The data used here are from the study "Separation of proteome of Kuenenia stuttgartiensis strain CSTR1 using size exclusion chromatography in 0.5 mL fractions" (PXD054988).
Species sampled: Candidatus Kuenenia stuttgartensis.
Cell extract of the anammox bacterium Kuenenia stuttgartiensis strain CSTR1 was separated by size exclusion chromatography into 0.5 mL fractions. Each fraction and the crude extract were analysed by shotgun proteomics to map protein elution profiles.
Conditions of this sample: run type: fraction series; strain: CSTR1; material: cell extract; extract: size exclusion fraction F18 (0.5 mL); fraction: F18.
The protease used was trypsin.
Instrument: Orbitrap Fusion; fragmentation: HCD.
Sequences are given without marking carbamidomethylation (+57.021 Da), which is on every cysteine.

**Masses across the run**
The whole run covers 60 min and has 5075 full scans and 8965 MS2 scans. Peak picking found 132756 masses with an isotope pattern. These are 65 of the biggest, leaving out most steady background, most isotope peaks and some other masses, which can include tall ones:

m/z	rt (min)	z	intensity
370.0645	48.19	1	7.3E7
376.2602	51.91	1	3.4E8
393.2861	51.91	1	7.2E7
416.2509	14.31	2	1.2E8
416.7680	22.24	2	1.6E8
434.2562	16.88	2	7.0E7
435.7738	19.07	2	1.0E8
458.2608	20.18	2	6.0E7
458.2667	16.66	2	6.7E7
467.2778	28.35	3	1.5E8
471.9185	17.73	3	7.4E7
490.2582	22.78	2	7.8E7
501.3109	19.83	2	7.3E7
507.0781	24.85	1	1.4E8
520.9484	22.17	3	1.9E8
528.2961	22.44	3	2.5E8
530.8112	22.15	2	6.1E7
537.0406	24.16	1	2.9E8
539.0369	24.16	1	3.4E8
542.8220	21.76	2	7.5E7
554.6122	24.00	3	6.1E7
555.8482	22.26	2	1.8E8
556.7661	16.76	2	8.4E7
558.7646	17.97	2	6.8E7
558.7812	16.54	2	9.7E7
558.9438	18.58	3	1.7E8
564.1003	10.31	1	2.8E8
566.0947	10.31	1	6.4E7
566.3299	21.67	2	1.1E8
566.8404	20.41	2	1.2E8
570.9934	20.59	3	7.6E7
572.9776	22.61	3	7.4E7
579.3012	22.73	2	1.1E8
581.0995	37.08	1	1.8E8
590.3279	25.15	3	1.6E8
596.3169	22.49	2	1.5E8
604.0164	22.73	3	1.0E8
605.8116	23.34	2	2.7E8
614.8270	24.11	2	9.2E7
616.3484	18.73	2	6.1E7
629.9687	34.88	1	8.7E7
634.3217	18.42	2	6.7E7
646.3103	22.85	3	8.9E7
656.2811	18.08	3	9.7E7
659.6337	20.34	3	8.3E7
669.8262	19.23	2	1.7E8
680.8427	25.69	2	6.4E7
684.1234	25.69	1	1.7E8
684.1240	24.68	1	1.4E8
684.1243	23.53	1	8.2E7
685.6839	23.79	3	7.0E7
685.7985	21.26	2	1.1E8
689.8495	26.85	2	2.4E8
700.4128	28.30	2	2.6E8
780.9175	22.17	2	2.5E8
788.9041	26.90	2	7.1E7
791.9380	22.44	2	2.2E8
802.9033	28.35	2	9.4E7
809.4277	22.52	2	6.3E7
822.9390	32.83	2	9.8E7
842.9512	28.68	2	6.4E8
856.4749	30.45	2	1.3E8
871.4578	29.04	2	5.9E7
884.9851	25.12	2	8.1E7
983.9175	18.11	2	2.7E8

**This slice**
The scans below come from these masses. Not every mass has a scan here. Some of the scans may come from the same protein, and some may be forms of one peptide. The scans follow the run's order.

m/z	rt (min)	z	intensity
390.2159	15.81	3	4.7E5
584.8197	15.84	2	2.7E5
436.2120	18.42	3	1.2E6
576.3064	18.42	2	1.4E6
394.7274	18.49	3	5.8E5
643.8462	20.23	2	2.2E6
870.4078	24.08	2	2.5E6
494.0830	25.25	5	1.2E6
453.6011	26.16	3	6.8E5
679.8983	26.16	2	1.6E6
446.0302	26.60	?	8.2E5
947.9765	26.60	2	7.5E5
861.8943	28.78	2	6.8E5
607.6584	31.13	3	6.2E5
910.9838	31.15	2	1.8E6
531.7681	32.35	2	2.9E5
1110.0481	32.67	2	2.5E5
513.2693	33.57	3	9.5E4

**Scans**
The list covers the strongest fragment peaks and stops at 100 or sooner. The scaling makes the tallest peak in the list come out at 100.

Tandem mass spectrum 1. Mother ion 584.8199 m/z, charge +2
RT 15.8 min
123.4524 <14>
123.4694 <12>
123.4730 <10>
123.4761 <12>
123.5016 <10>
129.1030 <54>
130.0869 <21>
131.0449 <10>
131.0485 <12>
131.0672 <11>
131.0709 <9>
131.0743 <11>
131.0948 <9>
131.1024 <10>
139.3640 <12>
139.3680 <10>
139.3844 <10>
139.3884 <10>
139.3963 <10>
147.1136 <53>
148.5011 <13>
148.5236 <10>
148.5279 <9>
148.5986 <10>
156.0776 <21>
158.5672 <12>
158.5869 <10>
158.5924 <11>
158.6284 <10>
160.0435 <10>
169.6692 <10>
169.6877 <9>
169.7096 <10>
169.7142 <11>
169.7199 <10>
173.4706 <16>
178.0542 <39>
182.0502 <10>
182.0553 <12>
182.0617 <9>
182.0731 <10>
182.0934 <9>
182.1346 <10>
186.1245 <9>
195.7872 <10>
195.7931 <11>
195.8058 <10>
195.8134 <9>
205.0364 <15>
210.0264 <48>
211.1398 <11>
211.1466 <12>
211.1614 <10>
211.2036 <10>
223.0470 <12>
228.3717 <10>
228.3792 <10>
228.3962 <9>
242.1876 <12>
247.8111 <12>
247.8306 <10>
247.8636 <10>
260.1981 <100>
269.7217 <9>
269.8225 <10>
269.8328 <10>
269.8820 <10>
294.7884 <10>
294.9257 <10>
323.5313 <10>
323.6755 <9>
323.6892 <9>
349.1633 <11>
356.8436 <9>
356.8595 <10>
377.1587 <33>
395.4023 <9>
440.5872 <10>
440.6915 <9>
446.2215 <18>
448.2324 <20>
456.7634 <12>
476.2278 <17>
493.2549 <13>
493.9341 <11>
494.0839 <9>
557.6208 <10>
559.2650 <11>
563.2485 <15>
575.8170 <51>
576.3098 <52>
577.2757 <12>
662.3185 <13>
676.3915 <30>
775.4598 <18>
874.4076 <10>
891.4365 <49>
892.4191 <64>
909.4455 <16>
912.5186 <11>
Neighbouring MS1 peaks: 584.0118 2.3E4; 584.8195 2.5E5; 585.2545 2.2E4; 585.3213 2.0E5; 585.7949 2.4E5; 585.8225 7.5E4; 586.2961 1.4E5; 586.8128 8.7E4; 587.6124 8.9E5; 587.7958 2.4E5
Peptide call: QGAHVTVTDIK
Posterior probability: 0.99
Protein: UDP-N-acetylmuramoylalanine--D-glutamate ligase (murD, Q1Q2J8, Kuenenia stuttgartiensis)
What each peak is: 129.1030 [y1-H2O] | 130.0869 [y1-NH3] | 147.1136 [y1] | 242.1876 [y2-H2O] | 260.1981 [y2] | 377.1587 [b4-NH3] | 446.2215 [b9-H2O²⁺] | 456.7634 [y8²⁺] | 476.2278 [b5-NH3] | 493.2549 [b5] | 575.8170 [prec-H2O²⁺] | 576.3098 [prec-NH3²⁺] | 577.2757 [b6-NH3] | 676.3915 [y6] | 775.4598 [y7] | 891.4365 [b9-H2O] | 892.4191 [b9-NH3] | 909.4455 [b9] | 912.5186 [y8]

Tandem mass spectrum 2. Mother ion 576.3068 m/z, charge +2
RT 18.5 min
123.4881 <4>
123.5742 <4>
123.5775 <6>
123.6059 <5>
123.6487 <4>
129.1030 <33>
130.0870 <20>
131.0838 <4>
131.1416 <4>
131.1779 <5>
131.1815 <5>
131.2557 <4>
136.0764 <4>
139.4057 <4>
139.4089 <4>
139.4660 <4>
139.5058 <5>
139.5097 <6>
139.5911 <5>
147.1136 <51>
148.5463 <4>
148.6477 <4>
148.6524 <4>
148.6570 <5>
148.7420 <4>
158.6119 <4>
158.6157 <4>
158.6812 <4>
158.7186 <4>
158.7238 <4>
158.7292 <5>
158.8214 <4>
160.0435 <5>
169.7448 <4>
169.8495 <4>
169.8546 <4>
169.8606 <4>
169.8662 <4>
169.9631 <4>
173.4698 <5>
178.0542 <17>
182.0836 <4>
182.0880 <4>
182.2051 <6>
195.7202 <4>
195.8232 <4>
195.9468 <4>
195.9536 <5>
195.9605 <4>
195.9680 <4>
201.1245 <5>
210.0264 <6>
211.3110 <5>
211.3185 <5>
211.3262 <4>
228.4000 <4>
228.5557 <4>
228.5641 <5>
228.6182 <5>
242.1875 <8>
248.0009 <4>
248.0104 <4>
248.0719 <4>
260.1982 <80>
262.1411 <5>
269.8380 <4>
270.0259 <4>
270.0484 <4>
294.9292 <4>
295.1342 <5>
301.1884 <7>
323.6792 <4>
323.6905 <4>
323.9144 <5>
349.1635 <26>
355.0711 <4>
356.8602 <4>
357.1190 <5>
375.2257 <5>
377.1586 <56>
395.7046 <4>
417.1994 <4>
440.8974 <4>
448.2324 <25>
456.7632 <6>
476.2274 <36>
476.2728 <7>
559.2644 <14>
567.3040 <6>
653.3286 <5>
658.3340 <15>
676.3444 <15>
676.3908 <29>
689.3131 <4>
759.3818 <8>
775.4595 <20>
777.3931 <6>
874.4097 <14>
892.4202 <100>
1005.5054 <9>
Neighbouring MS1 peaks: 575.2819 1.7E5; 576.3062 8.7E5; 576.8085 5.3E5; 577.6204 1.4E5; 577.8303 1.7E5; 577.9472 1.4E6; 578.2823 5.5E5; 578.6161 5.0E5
Compared with scan 1, this peptide measures about 17.03 Da lighter. The peaks in common include that scan's y1, y2, y6, y7 and y8²⁺. Moved by the same mass: that scan's b5 to 476.2274, b9 to 892.4202.
Peptide call: [-17.0265]-QGAHVTVTDIK
Posterior probability: 0.99
Protein: UDP-N-acetylmuramoylalanine--D-glutamate ligase (murD, Q1Q2J8, Kuenenia stuttgartiensis)
What each peak is: 129.1030 [y1-H2O] | 130.0870 [y1-NH3] | 147.1136 [y1] | 201.1245 [int VT] | 242.1875 [y2-H2O] | 260.1982 [y2] | 349.1635 [a4] | 375.2257 [y3] | 377.1586 [b4] | 417.1994 [int TVTD] | 448.2324 [a5] | 456.7632 [y8²⁺] | 476.2274 [b5] | 476.2728 [y4] | 559.2644 [b6-H2O] | 567.3040 [prec-H2O²⁺] | 658.3340 [b7-H2O] | 676.3444 [b7] | 676.3908 [y6] | 759.3818 [b8-H2O] | 775.4595 [y7] | 777.3931 [b8] | 874.4097 [b9-H2O] | 892.4202 [b9] | 1005.5054 [b10]

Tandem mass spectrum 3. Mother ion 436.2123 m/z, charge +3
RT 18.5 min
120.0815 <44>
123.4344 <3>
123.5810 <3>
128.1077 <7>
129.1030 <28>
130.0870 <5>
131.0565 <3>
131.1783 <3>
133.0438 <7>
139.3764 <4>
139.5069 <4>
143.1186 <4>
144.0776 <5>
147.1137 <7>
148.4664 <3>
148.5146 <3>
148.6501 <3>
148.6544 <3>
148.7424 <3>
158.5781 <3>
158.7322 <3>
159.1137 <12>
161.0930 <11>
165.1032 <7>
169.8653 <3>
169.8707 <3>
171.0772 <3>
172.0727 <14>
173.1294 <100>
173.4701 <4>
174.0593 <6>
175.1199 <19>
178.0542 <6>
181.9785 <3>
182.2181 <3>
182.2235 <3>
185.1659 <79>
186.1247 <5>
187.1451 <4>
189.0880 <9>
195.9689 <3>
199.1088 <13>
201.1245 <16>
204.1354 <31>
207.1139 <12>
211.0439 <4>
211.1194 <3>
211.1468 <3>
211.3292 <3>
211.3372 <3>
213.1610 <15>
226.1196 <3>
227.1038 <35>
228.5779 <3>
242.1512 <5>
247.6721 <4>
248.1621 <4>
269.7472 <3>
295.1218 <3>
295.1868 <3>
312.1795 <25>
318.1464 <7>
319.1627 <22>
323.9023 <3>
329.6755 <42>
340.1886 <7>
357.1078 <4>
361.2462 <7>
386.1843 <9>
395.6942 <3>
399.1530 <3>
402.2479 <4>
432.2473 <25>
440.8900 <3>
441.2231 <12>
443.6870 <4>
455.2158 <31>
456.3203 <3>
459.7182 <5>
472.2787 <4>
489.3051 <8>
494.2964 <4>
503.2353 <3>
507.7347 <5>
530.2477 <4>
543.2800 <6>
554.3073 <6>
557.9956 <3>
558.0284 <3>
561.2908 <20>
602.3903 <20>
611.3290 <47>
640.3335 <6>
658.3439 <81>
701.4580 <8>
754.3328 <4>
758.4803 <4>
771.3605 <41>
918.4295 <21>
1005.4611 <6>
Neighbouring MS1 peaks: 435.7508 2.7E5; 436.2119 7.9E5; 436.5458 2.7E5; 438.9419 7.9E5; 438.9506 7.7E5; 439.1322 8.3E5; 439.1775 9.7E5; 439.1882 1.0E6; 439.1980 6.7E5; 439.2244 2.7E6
Peptide call: TVTSFCGLEHR
Posterior probability: 0.99
Protein: UDP-N-acetylmuramoylalanine--D-glutamate ligase (murD, Q1Q2J8, Kuenenia stuttgartiensis)
What each peak is: 120.0815 [Imm-F] | 133.0438 [Imm-C(cam)] | 173.1294 [a2] | 175.1199 [y1] | 201.1245 [b2] | 312.1795 [y2] | 386.1843 [y6²⁺] | 441.2231 [y3] | 459.7182 [y7²⁺] | 503.2353 [y8²⁺] | 554.3073 [y4] | 611.3290 [y5] | 754.3328 [y6-NH3] | 771.3605 [y6] | 918.4295 [y7] | 1005.4611 [y8]

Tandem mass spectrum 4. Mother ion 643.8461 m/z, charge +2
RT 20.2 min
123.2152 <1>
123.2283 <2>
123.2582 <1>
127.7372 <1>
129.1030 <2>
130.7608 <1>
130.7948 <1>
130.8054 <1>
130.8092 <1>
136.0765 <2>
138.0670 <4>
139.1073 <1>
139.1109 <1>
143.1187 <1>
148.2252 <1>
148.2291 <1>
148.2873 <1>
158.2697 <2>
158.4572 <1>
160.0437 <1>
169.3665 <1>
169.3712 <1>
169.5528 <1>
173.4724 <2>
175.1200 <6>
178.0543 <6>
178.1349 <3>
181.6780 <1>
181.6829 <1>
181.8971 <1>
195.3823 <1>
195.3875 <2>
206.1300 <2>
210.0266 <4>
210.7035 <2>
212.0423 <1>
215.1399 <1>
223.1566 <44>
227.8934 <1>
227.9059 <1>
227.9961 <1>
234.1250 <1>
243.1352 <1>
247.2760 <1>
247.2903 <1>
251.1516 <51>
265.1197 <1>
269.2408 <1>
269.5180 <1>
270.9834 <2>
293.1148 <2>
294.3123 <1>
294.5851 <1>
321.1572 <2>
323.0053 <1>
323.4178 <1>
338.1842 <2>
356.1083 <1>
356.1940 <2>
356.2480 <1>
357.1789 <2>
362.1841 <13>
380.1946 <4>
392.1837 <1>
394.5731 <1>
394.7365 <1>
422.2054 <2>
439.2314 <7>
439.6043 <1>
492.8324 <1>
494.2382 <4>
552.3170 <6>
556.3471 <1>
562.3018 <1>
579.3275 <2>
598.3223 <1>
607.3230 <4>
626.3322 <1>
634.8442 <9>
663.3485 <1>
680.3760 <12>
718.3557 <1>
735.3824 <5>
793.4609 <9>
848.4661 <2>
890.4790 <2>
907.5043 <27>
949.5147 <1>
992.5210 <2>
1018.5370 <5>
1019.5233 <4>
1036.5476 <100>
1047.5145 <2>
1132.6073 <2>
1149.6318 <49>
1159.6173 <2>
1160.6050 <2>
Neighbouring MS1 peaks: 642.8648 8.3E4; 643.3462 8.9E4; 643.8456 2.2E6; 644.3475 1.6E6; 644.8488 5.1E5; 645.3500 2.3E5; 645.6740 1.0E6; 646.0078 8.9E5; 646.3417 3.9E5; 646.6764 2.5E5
Peptide call: HLENLQITYR
Posterior probability: 0.99
Protein: UDP-N-acetylmuramoylalanine--D-glutamate ligase (murD, Q1Q2J8, Kuenenia stuttgartiensis)
What each peak is: 136.0765 [Imm-Y] | 175.1200 [y1] | 215.1399 [int IT] | 223.1566 [a2] | 243.1352 [int LE] | 251.1516 [b2] | 265.1197 [int TY] | 321.1572 [y2-NH3] | 338.1842 [y2] | 356.1940 [int NLQ] | 357.1789 [int LEN] | 362.1841 [b3-H2O] | 380.1946 [b3] | 422.2054 [y3-NH3] | 439.2314 [y3] | 494.2382 [b4] | 552.3170 [y4] | 579.3275 [a5] | 607.3230 [b5] | 634.8442 [prec-H2O²⁺] | 663.3485 [y5-NH3] | 680.3760 [y5] | 718.3557 [b6-NH3] | 735.3824 [b6] | 793.4609 [y6] | 848.4661 [b7] | 890.4790 [y7-NH3] | 907.5043 [y7] | 949.5147 [b8] | 1018.5370 [y8-H2O] | 1019.5233 [y8-NH3] | 1036.5476 [y8] | 1132.6073 [y9-NH3] | 1149.6318 [y9]

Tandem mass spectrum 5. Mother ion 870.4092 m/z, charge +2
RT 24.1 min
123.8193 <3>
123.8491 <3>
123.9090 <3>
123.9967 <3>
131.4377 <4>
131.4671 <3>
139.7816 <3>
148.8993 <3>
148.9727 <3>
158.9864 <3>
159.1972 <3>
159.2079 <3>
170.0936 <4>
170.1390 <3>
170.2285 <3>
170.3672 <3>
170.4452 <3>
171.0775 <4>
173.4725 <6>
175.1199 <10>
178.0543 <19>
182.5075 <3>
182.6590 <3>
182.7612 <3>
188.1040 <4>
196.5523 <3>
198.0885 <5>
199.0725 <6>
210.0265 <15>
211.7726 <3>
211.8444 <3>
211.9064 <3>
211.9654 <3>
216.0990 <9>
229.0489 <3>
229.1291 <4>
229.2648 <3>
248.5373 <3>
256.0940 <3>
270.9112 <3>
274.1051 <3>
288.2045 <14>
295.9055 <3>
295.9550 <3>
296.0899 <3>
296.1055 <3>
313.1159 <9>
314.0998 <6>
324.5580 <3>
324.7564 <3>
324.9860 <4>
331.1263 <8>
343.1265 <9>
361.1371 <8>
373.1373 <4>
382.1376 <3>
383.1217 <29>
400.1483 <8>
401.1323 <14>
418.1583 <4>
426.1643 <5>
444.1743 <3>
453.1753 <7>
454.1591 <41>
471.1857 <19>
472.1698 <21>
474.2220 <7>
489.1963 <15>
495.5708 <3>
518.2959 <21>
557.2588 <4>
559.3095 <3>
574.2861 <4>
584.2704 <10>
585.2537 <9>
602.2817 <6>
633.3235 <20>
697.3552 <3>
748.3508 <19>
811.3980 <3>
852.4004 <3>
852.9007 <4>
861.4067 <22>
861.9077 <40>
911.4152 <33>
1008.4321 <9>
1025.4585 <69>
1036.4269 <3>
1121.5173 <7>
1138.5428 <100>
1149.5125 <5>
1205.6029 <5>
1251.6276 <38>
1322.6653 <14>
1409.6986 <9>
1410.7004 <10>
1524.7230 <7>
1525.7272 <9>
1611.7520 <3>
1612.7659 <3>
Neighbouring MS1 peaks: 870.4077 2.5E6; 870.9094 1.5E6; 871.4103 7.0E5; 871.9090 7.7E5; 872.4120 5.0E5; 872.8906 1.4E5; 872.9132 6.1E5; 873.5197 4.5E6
Peptide call: QSDSAILNYDDTELR
Posterior probability: 0.99
Protein: UDP-N-acetylmuramoylalanine--D-glutamate ligase (murD, Q1Q2J8, Kuenenia stuttgartiensis)
What each peak is: 175.1199 [y1] | 188.1040 [a2] | 198.0885 [b2-H2O] | 199.0725 [b2-NH3] | 216.0990 [b2] | 256.0940 [int DSA-H2O] | 274.1051 [int DSA] | 288.2045 [y2] | 313.1159 [b3-H2O] | 314.0998 [b3-NH3] | 331.1263 [b3] | 361.1371 [int SDSA] | 400.1483 [b4-H2O] | 401.1323 [b4-NH3] | 418.1583 [b4] | 471.1857 [b5-H2O] | 472.1698 [b5-NH3] | 489.1963 [b5] | 518.2959 [y4] | 574.2861 [a6] | 584.2704 [b6-H2O] | 585.2537 [b6-NH3] | 602.2817 [b6] | 633.3235 [y5] | 697.3552 [b7-H2O] | 748.3508 [y6] | 811.3980 [b8-H2O] | 861.4067 [prec-H2O²⁺] | 861.9077 [prec-H2O²⁺ iso1] | 911.4152 [y7] | 1008.4321 [y8-NH3] | 1025.4585 [y8] | 1121.5173 [y9-NH3] | 1138.5428 [y9] | 1251.6276 [y10] | 1322.6653 [y11] | 1409.6986 [y12] | 1410.7004 [y12 iso1] | 1524.7230 [y13] | 1525.7272 [y13 iso1] | 1611.7520 [y14] | 1612.7659 [y14 iso1]

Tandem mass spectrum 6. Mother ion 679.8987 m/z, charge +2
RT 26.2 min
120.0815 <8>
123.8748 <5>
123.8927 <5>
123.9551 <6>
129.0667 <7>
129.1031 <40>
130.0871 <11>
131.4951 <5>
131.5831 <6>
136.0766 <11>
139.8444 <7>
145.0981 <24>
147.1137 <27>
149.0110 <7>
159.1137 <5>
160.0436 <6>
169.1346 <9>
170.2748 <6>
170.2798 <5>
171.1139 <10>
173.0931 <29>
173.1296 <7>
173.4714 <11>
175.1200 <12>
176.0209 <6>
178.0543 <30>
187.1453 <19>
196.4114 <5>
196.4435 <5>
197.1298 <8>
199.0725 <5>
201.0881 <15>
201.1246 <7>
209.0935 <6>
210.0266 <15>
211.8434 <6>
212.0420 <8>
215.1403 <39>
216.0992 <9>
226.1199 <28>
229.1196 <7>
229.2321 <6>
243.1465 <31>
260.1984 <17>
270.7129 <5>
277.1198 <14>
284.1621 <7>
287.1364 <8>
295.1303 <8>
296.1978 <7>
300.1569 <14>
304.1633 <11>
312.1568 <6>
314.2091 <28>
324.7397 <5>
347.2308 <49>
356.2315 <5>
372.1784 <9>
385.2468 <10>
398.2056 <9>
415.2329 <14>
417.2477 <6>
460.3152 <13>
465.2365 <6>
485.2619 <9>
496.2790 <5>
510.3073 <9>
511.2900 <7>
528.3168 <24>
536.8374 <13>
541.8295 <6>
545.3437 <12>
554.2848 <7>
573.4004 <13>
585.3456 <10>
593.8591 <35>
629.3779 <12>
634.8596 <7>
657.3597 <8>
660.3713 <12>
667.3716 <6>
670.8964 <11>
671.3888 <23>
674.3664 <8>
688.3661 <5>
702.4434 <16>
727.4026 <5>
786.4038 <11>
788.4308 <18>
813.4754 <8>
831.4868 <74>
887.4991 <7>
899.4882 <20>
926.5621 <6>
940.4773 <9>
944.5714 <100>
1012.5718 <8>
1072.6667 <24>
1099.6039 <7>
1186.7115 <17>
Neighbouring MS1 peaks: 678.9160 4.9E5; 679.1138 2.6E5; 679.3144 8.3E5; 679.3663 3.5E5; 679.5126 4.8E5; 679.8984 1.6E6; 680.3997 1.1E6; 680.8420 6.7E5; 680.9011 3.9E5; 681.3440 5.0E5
Peptide call: TANKIEELISLK
Posterior probability: 0.99
Protein: UDP-N-acetylmuramoylalanine--D-glutamate ligase (murD, Q1Q2J8, Kuenenia stuttgartiensis)
What each peak is: 129.1031 [y1-H2O] | 130.0871 [y1-NH3] | 145.0981 [a2] | 147.1137 [y1] | 173.0931 [b2] | 173.1296 [int IS-CO] | 201.1246 [int IS] | 243.1465 [int NK] | 260.1984 [y2] | 287.1364 [b3] | 296.1978 [int LIS-H2O] | 314.2091 [int LIS] | 347.2308 [y3] | 356.2315 [int NKI] | 372.1784 [int IEE] | 398.2056 [b4-NH3] | 415.2329 [b4] | 460.3152 [y4] | 485.2619 [int IEEL] | 510.3073 [b5-H2O] | 511.2900 [b5-NH3] | 528.3168 [b5] | 536.8374 [y9²⁺] | 573.4004 [y5] | 585.3456 [y10-NH3²⁺] | 593.8591 [y10²⁺] | 629.3779 [y11²⁺] | 657.3597 [b6] | 670.8964 [prec-H2O²⁺] | 671.3888 [prec-NH3²⁺] | 702.4434 [y6] | 786.4038 [b7] | 813.4754 [y7-H2O] | 831.4868 [y7] | 899.4882 [b8] | 926.5621 [y8-H2O] | 944.5714 [y8] | 1012.5718 [b9] | 1072.6667 [y9] | 1099.6039 [b10] | 1186.7115 [y10]

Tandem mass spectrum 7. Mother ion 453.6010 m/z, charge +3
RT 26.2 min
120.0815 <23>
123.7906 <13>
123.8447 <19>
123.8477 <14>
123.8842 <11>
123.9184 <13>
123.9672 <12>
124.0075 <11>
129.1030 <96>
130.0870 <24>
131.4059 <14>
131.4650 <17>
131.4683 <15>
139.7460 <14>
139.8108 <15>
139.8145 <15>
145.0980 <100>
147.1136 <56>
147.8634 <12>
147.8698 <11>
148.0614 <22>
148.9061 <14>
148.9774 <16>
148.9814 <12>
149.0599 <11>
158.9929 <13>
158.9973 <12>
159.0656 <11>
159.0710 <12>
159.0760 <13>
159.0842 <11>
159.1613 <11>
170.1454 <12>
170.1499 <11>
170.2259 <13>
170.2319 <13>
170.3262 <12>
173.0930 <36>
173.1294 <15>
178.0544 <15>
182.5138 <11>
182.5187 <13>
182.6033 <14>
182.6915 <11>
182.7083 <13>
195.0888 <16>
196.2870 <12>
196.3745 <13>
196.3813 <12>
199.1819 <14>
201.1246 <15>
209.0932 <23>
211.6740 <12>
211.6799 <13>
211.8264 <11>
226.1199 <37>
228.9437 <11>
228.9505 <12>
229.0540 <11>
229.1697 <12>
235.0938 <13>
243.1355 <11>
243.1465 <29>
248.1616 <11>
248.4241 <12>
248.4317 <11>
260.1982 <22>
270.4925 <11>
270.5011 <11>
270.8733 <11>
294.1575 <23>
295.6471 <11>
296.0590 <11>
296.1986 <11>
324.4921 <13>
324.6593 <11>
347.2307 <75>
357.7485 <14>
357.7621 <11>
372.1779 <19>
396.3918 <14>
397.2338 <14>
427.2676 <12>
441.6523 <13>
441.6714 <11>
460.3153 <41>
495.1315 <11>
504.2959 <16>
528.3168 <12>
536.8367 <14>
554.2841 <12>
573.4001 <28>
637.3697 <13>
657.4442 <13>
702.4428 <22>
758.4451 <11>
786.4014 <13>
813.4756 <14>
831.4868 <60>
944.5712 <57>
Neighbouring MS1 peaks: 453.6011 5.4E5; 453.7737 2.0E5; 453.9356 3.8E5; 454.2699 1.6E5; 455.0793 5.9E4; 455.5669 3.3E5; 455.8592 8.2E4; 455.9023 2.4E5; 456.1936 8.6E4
Same neutral mass as scan 6, at another charge and at about the same time. Recurring here: that scan's y2, y3, y4, y5, y6, y7, y8 and y9²⁺.
Peptide call: TANKIEELISLK
Posterior probability: 0.99
Protein: UDP-N-acetylmuramoylalanine--D-glutamate ligase (murD, Q1Q2J8, Kuenenia stuttgartiensis)
What each peak is: 129.1030 [y1-H2O] | 130.0870 [y1-NH3] | 145.0980 [a2] | 147.1136 [y1] | 173.0930 [b2] | 260.1982 [y2] | 347.2307 [y3] | 372.1779 [int IEE] | 427.2676 [int ANKI] | 460.3153 [y4] | 528.3168 [b5] | 536.8367 [y9²⁺] | 573.4001 [y5] | 702.4428 [y6] | 786.4014 [b7] | 813.4756 [y7-H2O] | 831.4868 [y7] | 944.5712 [y8]

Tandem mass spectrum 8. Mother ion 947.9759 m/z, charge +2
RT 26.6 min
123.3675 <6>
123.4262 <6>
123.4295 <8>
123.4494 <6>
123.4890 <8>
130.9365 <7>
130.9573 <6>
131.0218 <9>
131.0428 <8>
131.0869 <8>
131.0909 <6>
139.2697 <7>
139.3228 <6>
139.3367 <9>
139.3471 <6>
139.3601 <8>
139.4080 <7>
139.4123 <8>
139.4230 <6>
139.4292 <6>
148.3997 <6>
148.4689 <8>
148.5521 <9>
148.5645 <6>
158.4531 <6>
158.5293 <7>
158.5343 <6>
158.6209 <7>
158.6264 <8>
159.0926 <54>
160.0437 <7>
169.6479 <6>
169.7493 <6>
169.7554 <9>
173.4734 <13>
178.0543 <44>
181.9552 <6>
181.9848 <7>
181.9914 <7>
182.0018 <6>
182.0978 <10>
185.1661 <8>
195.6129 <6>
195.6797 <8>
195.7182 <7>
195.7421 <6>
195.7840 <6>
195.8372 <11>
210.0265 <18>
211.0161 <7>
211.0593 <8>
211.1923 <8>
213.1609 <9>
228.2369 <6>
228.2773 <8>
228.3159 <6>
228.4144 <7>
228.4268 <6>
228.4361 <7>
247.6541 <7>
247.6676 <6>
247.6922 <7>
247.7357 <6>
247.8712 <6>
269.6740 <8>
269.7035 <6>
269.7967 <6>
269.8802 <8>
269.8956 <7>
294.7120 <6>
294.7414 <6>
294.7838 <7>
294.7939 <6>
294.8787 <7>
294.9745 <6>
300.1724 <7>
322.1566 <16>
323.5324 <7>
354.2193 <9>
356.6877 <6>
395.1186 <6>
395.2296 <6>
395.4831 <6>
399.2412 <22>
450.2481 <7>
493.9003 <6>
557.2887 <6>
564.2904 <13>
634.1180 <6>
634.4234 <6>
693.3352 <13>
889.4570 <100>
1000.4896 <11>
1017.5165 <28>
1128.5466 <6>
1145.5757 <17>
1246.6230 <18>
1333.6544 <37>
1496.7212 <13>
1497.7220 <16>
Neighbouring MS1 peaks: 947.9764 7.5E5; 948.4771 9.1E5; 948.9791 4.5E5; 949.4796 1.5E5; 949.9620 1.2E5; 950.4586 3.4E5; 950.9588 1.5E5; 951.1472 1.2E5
Peptide call: VLWYSTQQPVENGAFR
Posterior probability: 0.99
Protein: UDP-N-acetylmuramoylalanine--D-glutamate ligase (murD, Q1Q2J8, Kuenenia stuttgartiensis)
What each peak is: 159.0926 [Imm-W] | 185.1661 [a2] | 213.1609 [b2] | 399.2412 [b3] | 450.2481 [y4] | 564.2904 [y5] | 693.3352 [y6] | 889.4570 [y8] | 1000.4896 [y9-NH3] | 1017.5165 [y9] | 1128.5466 [y10-NH3] | 1145.5757 [y10] | 1246.6230 [y11] | 1333.6544 [y12] | 1496.7212 [y13] | 1497.7220 [y13 iso1]

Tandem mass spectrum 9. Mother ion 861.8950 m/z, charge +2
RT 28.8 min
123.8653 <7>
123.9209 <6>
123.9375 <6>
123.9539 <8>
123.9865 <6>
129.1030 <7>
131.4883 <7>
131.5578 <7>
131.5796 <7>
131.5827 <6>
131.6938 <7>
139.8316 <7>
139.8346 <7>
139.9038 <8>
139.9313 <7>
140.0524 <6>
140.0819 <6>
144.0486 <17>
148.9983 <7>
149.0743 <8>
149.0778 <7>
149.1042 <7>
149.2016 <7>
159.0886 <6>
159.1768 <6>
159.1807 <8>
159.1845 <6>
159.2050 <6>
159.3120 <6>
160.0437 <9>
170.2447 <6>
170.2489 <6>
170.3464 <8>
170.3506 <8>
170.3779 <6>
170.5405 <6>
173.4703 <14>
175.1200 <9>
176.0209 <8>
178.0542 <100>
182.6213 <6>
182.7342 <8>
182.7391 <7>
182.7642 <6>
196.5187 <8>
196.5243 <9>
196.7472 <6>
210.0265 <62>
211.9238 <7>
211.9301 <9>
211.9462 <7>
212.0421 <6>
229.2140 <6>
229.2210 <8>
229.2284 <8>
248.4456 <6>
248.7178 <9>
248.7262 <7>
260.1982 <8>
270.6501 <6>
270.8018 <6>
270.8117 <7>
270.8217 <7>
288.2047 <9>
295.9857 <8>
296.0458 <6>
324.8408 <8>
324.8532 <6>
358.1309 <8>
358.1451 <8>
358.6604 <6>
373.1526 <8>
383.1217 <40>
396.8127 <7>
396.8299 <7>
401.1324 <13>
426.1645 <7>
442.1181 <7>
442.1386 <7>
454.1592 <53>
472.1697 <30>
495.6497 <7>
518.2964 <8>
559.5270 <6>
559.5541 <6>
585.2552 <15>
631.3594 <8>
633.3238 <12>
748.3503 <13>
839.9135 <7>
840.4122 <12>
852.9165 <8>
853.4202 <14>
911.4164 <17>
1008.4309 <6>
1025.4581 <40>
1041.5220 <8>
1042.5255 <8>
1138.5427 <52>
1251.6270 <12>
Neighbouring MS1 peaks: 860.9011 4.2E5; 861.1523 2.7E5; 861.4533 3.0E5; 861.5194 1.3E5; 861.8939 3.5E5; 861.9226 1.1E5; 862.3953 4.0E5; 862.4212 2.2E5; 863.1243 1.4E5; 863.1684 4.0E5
Against scan 5, the neutral mass is about 17.03 Da lighter. Recurring here: scan 5's y2, y4, y5, y6, y7, y8, y9 and y10. Shifted by that mass: scan 5's b4 to 401.1324, b5 to 472.1697, b6 to 585.2552.
Peptide call: [-17.0265]-QSDSAILNYDDTELR
Posterior probability: 0.99
Protein: UDP-N-acetylmuramoylalanine--D-glutamate ligase (murD, Q1Q2J8, Kuenenia stuttgartiensis)
What each peak is: 175.1200 [y1] | 288.2047 [y2] | 383.1217 [b4-H2O] | 401.1324 [b4] | 454.1592 [b5-H2O] | 472.1697 [b5] | 518.2964 [y4] | 585.2552 [b6] | 633.3238 [y5] | 748.3503 [y6] | 911.4164 [y7] | 1008.4309 [y8-NH3] | 1025.4581 [y8] | 1138.5427 [y9] | 1251.6270 [y10]

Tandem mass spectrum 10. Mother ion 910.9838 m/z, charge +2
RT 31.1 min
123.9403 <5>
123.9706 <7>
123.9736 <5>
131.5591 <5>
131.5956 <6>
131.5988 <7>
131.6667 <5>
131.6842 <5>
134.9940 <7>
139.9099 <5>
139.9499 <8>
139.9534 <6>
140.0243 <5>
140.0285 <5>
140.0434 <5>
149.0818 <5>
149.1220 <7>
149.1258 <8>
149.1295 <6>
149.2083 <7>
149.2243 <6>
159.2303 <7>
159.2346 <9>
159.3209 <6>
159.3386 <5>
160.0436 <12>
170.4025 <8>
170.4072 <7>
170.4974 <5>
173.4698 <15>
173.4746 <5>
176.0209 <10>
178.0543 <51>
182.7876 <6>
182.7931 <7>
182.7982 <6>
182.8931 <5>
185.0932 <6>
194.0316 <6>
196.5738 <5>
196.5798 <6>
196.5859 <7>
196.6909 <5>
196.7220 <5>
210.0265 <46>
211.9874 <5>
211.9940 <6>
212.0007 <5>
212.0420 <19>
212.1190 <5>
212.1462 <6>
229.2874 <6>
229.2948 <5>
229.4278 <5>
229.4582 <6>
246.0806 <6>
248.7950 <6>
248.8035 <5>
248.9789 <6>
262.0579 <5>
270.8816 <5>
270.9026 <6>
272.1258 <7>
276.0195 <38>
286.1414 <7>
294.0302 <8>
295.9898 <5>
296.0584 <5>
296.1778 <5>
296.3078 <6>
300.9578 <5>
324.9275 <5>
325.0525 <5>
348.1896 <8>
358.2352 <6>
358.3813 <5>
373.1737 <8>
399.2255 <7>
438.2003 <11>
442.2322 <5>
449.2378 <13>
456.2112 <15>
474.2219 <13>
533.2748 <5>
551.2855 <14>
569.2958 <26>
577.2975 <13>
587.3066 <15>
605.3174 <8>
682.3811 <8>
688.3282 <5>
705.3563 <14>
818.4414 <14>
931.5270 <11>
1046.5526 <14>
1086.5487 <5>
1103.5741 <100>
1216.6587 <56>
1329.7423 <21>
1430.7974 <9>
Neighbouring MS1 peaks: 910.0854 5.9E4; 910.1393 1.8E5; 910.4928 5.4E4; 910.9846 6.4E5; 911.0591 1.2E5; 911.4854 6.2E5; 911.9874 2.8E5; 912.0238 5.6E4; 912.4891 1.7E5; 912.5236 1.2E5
Peptide call: STTTTLIGDILQQTSNK
Posterior probability: 0.99
Protein: UDP-N-acetylmuramoylalanine--D-glutamate ligase (murD, Q1Q2J8, Kuenenia stuttgartiensis)
What each peak is: 272.1258 [b3-H2O] | 286.1414 [int IGD] | 348.1896 [y3] | 373.1737 [b4-H2O] | 399.2255 [int LIGD] | 449.2378 [y4] | 474.2219 [b5-H2O] | 577.2975 [y5] | 587.3066 [b6-H2O] | 605.3174 [b6] | 688.3282 [y6-NH3] | 705.3563 [y6] | 818.4414 [y7] | 931.5270 [y8] | 1046.5526 [y9] | 1086.5487 [y10-NH3] | 1103.5741 [y10] | 1216.6587 [y11] | 1329.7423 [y12] | 1430.7974 [y13]

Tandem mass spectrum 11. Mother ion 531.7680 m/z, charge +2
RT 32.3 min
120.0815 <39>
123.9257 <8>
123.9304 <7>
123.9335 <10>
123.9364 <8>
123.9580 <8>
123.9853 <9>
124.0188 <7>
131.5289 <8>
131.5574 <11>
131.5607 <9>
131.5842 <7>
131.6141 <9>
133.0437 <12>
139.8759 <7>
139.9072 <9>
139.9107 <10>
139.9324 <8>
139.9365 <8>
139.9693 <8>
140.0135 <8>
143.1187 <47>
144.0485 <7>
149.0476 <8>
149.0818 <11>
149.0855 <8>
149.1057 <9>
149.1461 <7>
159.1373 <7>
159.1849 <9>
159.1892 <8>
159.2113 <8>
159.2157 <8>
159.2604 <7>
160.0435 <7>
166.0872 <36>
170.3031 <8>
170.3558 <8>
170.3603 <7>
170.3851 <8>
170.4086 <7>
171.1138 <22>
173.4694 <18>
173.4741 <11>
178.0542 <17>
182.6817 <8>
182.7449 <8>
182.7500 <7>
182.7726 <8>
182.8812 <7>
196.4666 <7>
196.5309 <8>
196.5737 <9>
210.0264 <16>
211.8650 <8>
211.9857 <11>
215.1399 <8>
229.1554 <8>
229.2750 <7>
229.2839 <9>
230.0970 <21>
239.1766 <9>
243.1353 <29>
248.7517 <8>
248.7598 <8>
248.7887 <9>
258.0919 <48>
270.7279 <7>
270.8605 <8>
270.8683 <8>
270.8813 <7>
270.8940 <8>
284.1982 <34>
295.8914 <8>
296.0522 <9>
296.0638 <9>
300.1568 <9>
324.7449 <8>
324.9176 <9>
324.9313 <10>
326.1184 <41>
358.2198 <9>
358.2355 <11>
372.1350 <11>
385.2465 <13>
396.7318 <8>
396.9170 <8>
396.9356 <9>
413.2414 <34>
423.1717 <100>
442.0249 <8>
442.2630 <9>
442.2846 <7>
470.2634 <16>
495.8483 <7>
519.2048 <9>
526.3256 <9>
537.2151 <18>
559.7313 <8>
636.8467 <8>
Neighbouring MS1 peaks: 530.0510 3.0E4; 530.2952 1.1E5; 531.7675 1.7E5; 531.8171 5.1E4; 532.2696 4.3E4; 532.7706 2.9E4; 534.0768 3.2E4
Peptide call: not identified

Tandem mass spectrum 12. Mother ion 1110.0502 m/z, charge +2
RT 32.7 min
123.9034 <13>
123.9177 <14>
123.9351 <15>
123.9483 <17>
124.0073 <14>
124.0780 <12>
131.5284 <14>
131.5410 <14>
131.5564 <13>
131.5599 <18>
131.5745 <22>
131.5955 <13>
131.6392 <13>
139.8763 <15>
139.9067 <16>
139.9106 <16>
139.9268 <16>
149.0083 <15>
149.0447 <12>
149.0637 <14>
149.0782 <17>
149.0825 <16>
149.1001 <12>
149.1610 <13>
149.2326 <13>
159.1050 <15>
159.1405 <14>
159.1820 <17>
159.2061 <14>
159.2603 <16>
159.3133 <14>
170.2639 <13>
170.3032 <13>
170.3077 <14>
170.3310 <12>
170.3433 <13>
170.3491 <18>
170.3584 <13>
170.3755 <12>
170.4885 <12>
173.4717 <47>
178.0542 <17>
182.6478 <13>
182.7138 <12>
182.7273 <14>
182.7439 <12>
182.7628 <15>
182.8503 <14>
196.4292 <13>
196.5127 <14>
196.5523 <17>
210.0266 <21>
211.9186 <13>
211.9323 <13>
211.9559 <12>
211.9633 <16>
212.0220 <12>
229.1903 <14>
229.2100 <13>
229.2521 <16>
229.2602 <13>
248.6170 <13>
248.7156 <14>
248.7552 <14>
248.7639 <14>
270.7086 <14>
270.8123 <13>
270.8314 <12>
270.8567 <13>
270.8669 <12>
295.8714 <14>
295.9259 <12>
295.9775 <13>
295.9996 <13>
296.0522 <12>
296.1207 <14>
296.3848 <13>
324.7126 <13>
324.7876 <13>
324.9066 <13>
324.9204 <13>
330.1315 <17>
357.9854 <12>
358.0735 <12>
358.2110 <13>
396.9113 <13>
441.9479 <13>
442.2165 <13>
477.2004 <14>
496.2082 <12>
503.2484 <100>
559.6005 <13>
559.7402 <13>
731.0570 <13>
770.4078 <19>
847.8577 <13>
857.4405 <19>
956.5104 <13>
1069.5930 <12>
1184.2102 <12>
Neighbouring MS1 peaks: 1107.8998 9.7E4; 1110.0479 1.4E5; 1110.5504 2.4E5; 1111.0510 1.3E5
Peptide call: DVDFINTDMVIVSPAVPGDSK
Posterior probability: 0.90
Protein: UDP-N-acetylmuramoylalanine--D-glutamate ligase (murD, Q1Q2J8, Kuenenia stuttgartiensis)
What each peak is: 330.1315 [b3] | 477.2004 [b4] | 503.2484 [y5] | 770.4078 [y8] | 857.4405 [y9] | 956.5104 [y10] | 1069.5930 [y11]

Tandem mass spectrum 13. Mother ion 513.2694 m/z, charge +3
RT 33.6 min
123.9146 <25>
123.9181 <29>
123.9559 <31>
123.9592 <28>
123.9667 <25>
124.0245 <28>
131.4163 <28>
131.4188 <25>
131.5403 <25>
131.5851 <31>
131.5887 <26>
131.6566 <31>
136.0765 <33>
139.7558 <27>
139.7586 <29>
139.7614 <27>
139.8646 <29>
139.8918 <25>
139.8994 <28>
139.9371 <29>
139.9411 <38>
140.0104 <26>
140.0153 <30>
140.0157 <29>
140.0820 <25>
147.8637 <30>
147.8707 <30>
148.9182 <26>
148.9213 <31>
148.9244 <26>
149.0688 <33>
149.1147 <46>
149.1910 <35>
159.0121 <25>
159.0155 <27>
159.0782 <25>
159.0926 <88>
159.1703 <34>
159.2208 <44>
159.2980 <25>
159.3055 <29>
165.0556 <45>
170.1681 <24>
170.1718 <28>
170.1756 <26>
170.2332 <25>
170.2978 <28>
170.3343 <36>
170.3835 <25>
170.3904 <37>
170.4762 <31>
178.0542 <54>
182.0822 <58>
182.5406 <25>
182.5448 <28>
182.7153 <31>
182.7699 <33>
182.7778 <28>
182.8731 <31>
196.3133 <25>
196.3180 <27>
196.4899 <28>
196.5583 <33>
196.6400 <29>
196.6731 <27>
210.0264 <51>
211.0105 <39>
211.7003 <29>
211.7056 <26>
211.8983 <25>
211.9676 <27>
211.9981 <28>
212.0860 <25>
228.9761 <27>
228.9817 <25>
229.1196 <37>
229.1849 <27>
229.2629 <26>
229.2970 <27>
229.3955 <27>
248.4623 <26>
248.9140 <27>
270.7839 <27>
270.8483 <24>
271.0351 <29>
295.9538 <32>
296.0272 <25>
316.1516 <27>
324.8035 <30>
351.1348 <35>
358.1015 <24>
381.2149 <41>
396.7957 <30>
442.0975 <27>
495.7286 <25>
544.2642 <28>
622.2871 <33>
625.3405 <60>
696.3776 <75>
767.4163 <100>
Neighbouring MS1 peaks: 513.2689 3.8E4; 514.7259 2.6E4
Peptide call: ATTPESAIAAIMSFK
Posterior probability: 0.55
Protein: UDP-N-acetylmuramoylalanine--D-glutamate ligase (murD, Q1Q2J8, Kuenenia stuttgartiensis), if the peptide is right
What each peak is: 381.2149 [y3] | 625.3405 [y5] | 696.3776 [y6] | 767.4163 [y7]

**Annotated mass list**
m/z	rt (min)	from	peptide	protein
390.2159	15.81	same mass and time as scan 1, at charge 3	QGAHVTVTDIK	murD
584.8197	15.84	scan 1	QGAHVTVTDIK	murD
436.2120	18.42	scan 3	TVTSFCGLEHR	murD
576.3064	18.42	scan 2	[-17.0265]-QGAHVTVTDIK	murD
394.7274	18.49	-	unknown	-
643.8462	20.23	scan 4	HLENLQITYR	murD
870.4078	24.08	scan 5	QSDSAILNYDDTELR	murD
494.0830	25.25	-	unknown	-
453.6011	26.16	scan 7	TANKIEELISLK	murD
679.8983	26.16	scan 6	TANKIEELISLK	murD
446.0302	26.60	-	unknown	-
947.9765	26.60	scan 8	VLWYSTQQPVENGAFR	murD
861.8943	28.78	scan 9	[-17.0265]-QSDSAILNYDDTELR	murD
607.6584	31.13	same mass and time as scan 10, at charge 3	STTTTLIGDILQQTSNK	murD
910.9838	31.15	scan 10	STTTTLIGDILQQTSNK	murD
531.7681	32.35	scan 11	unknown	-
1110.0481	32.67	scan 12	DVDFINTDMVIVSPAVPGDSK	murD
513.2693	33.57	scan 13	ATTPESAIAAIMSFK (uncertain)	murD, if the peptide is right

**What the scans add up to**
- Scans 1, 2, 3, 4, 5, 6, 7, 8, 9, 10 and 12: 8 peptides of UDP-N-acetylmuramoylalanine--D-glutamate ligase (murD, Q1Q2J8, Kuenenia stuttgartiensis). These scans cover residues 48-58, 69-78, 84-104, 141-157, 235-249, 259-274, 327-337 and 404-415 of its 476 residues. Scan 13 may belong here too.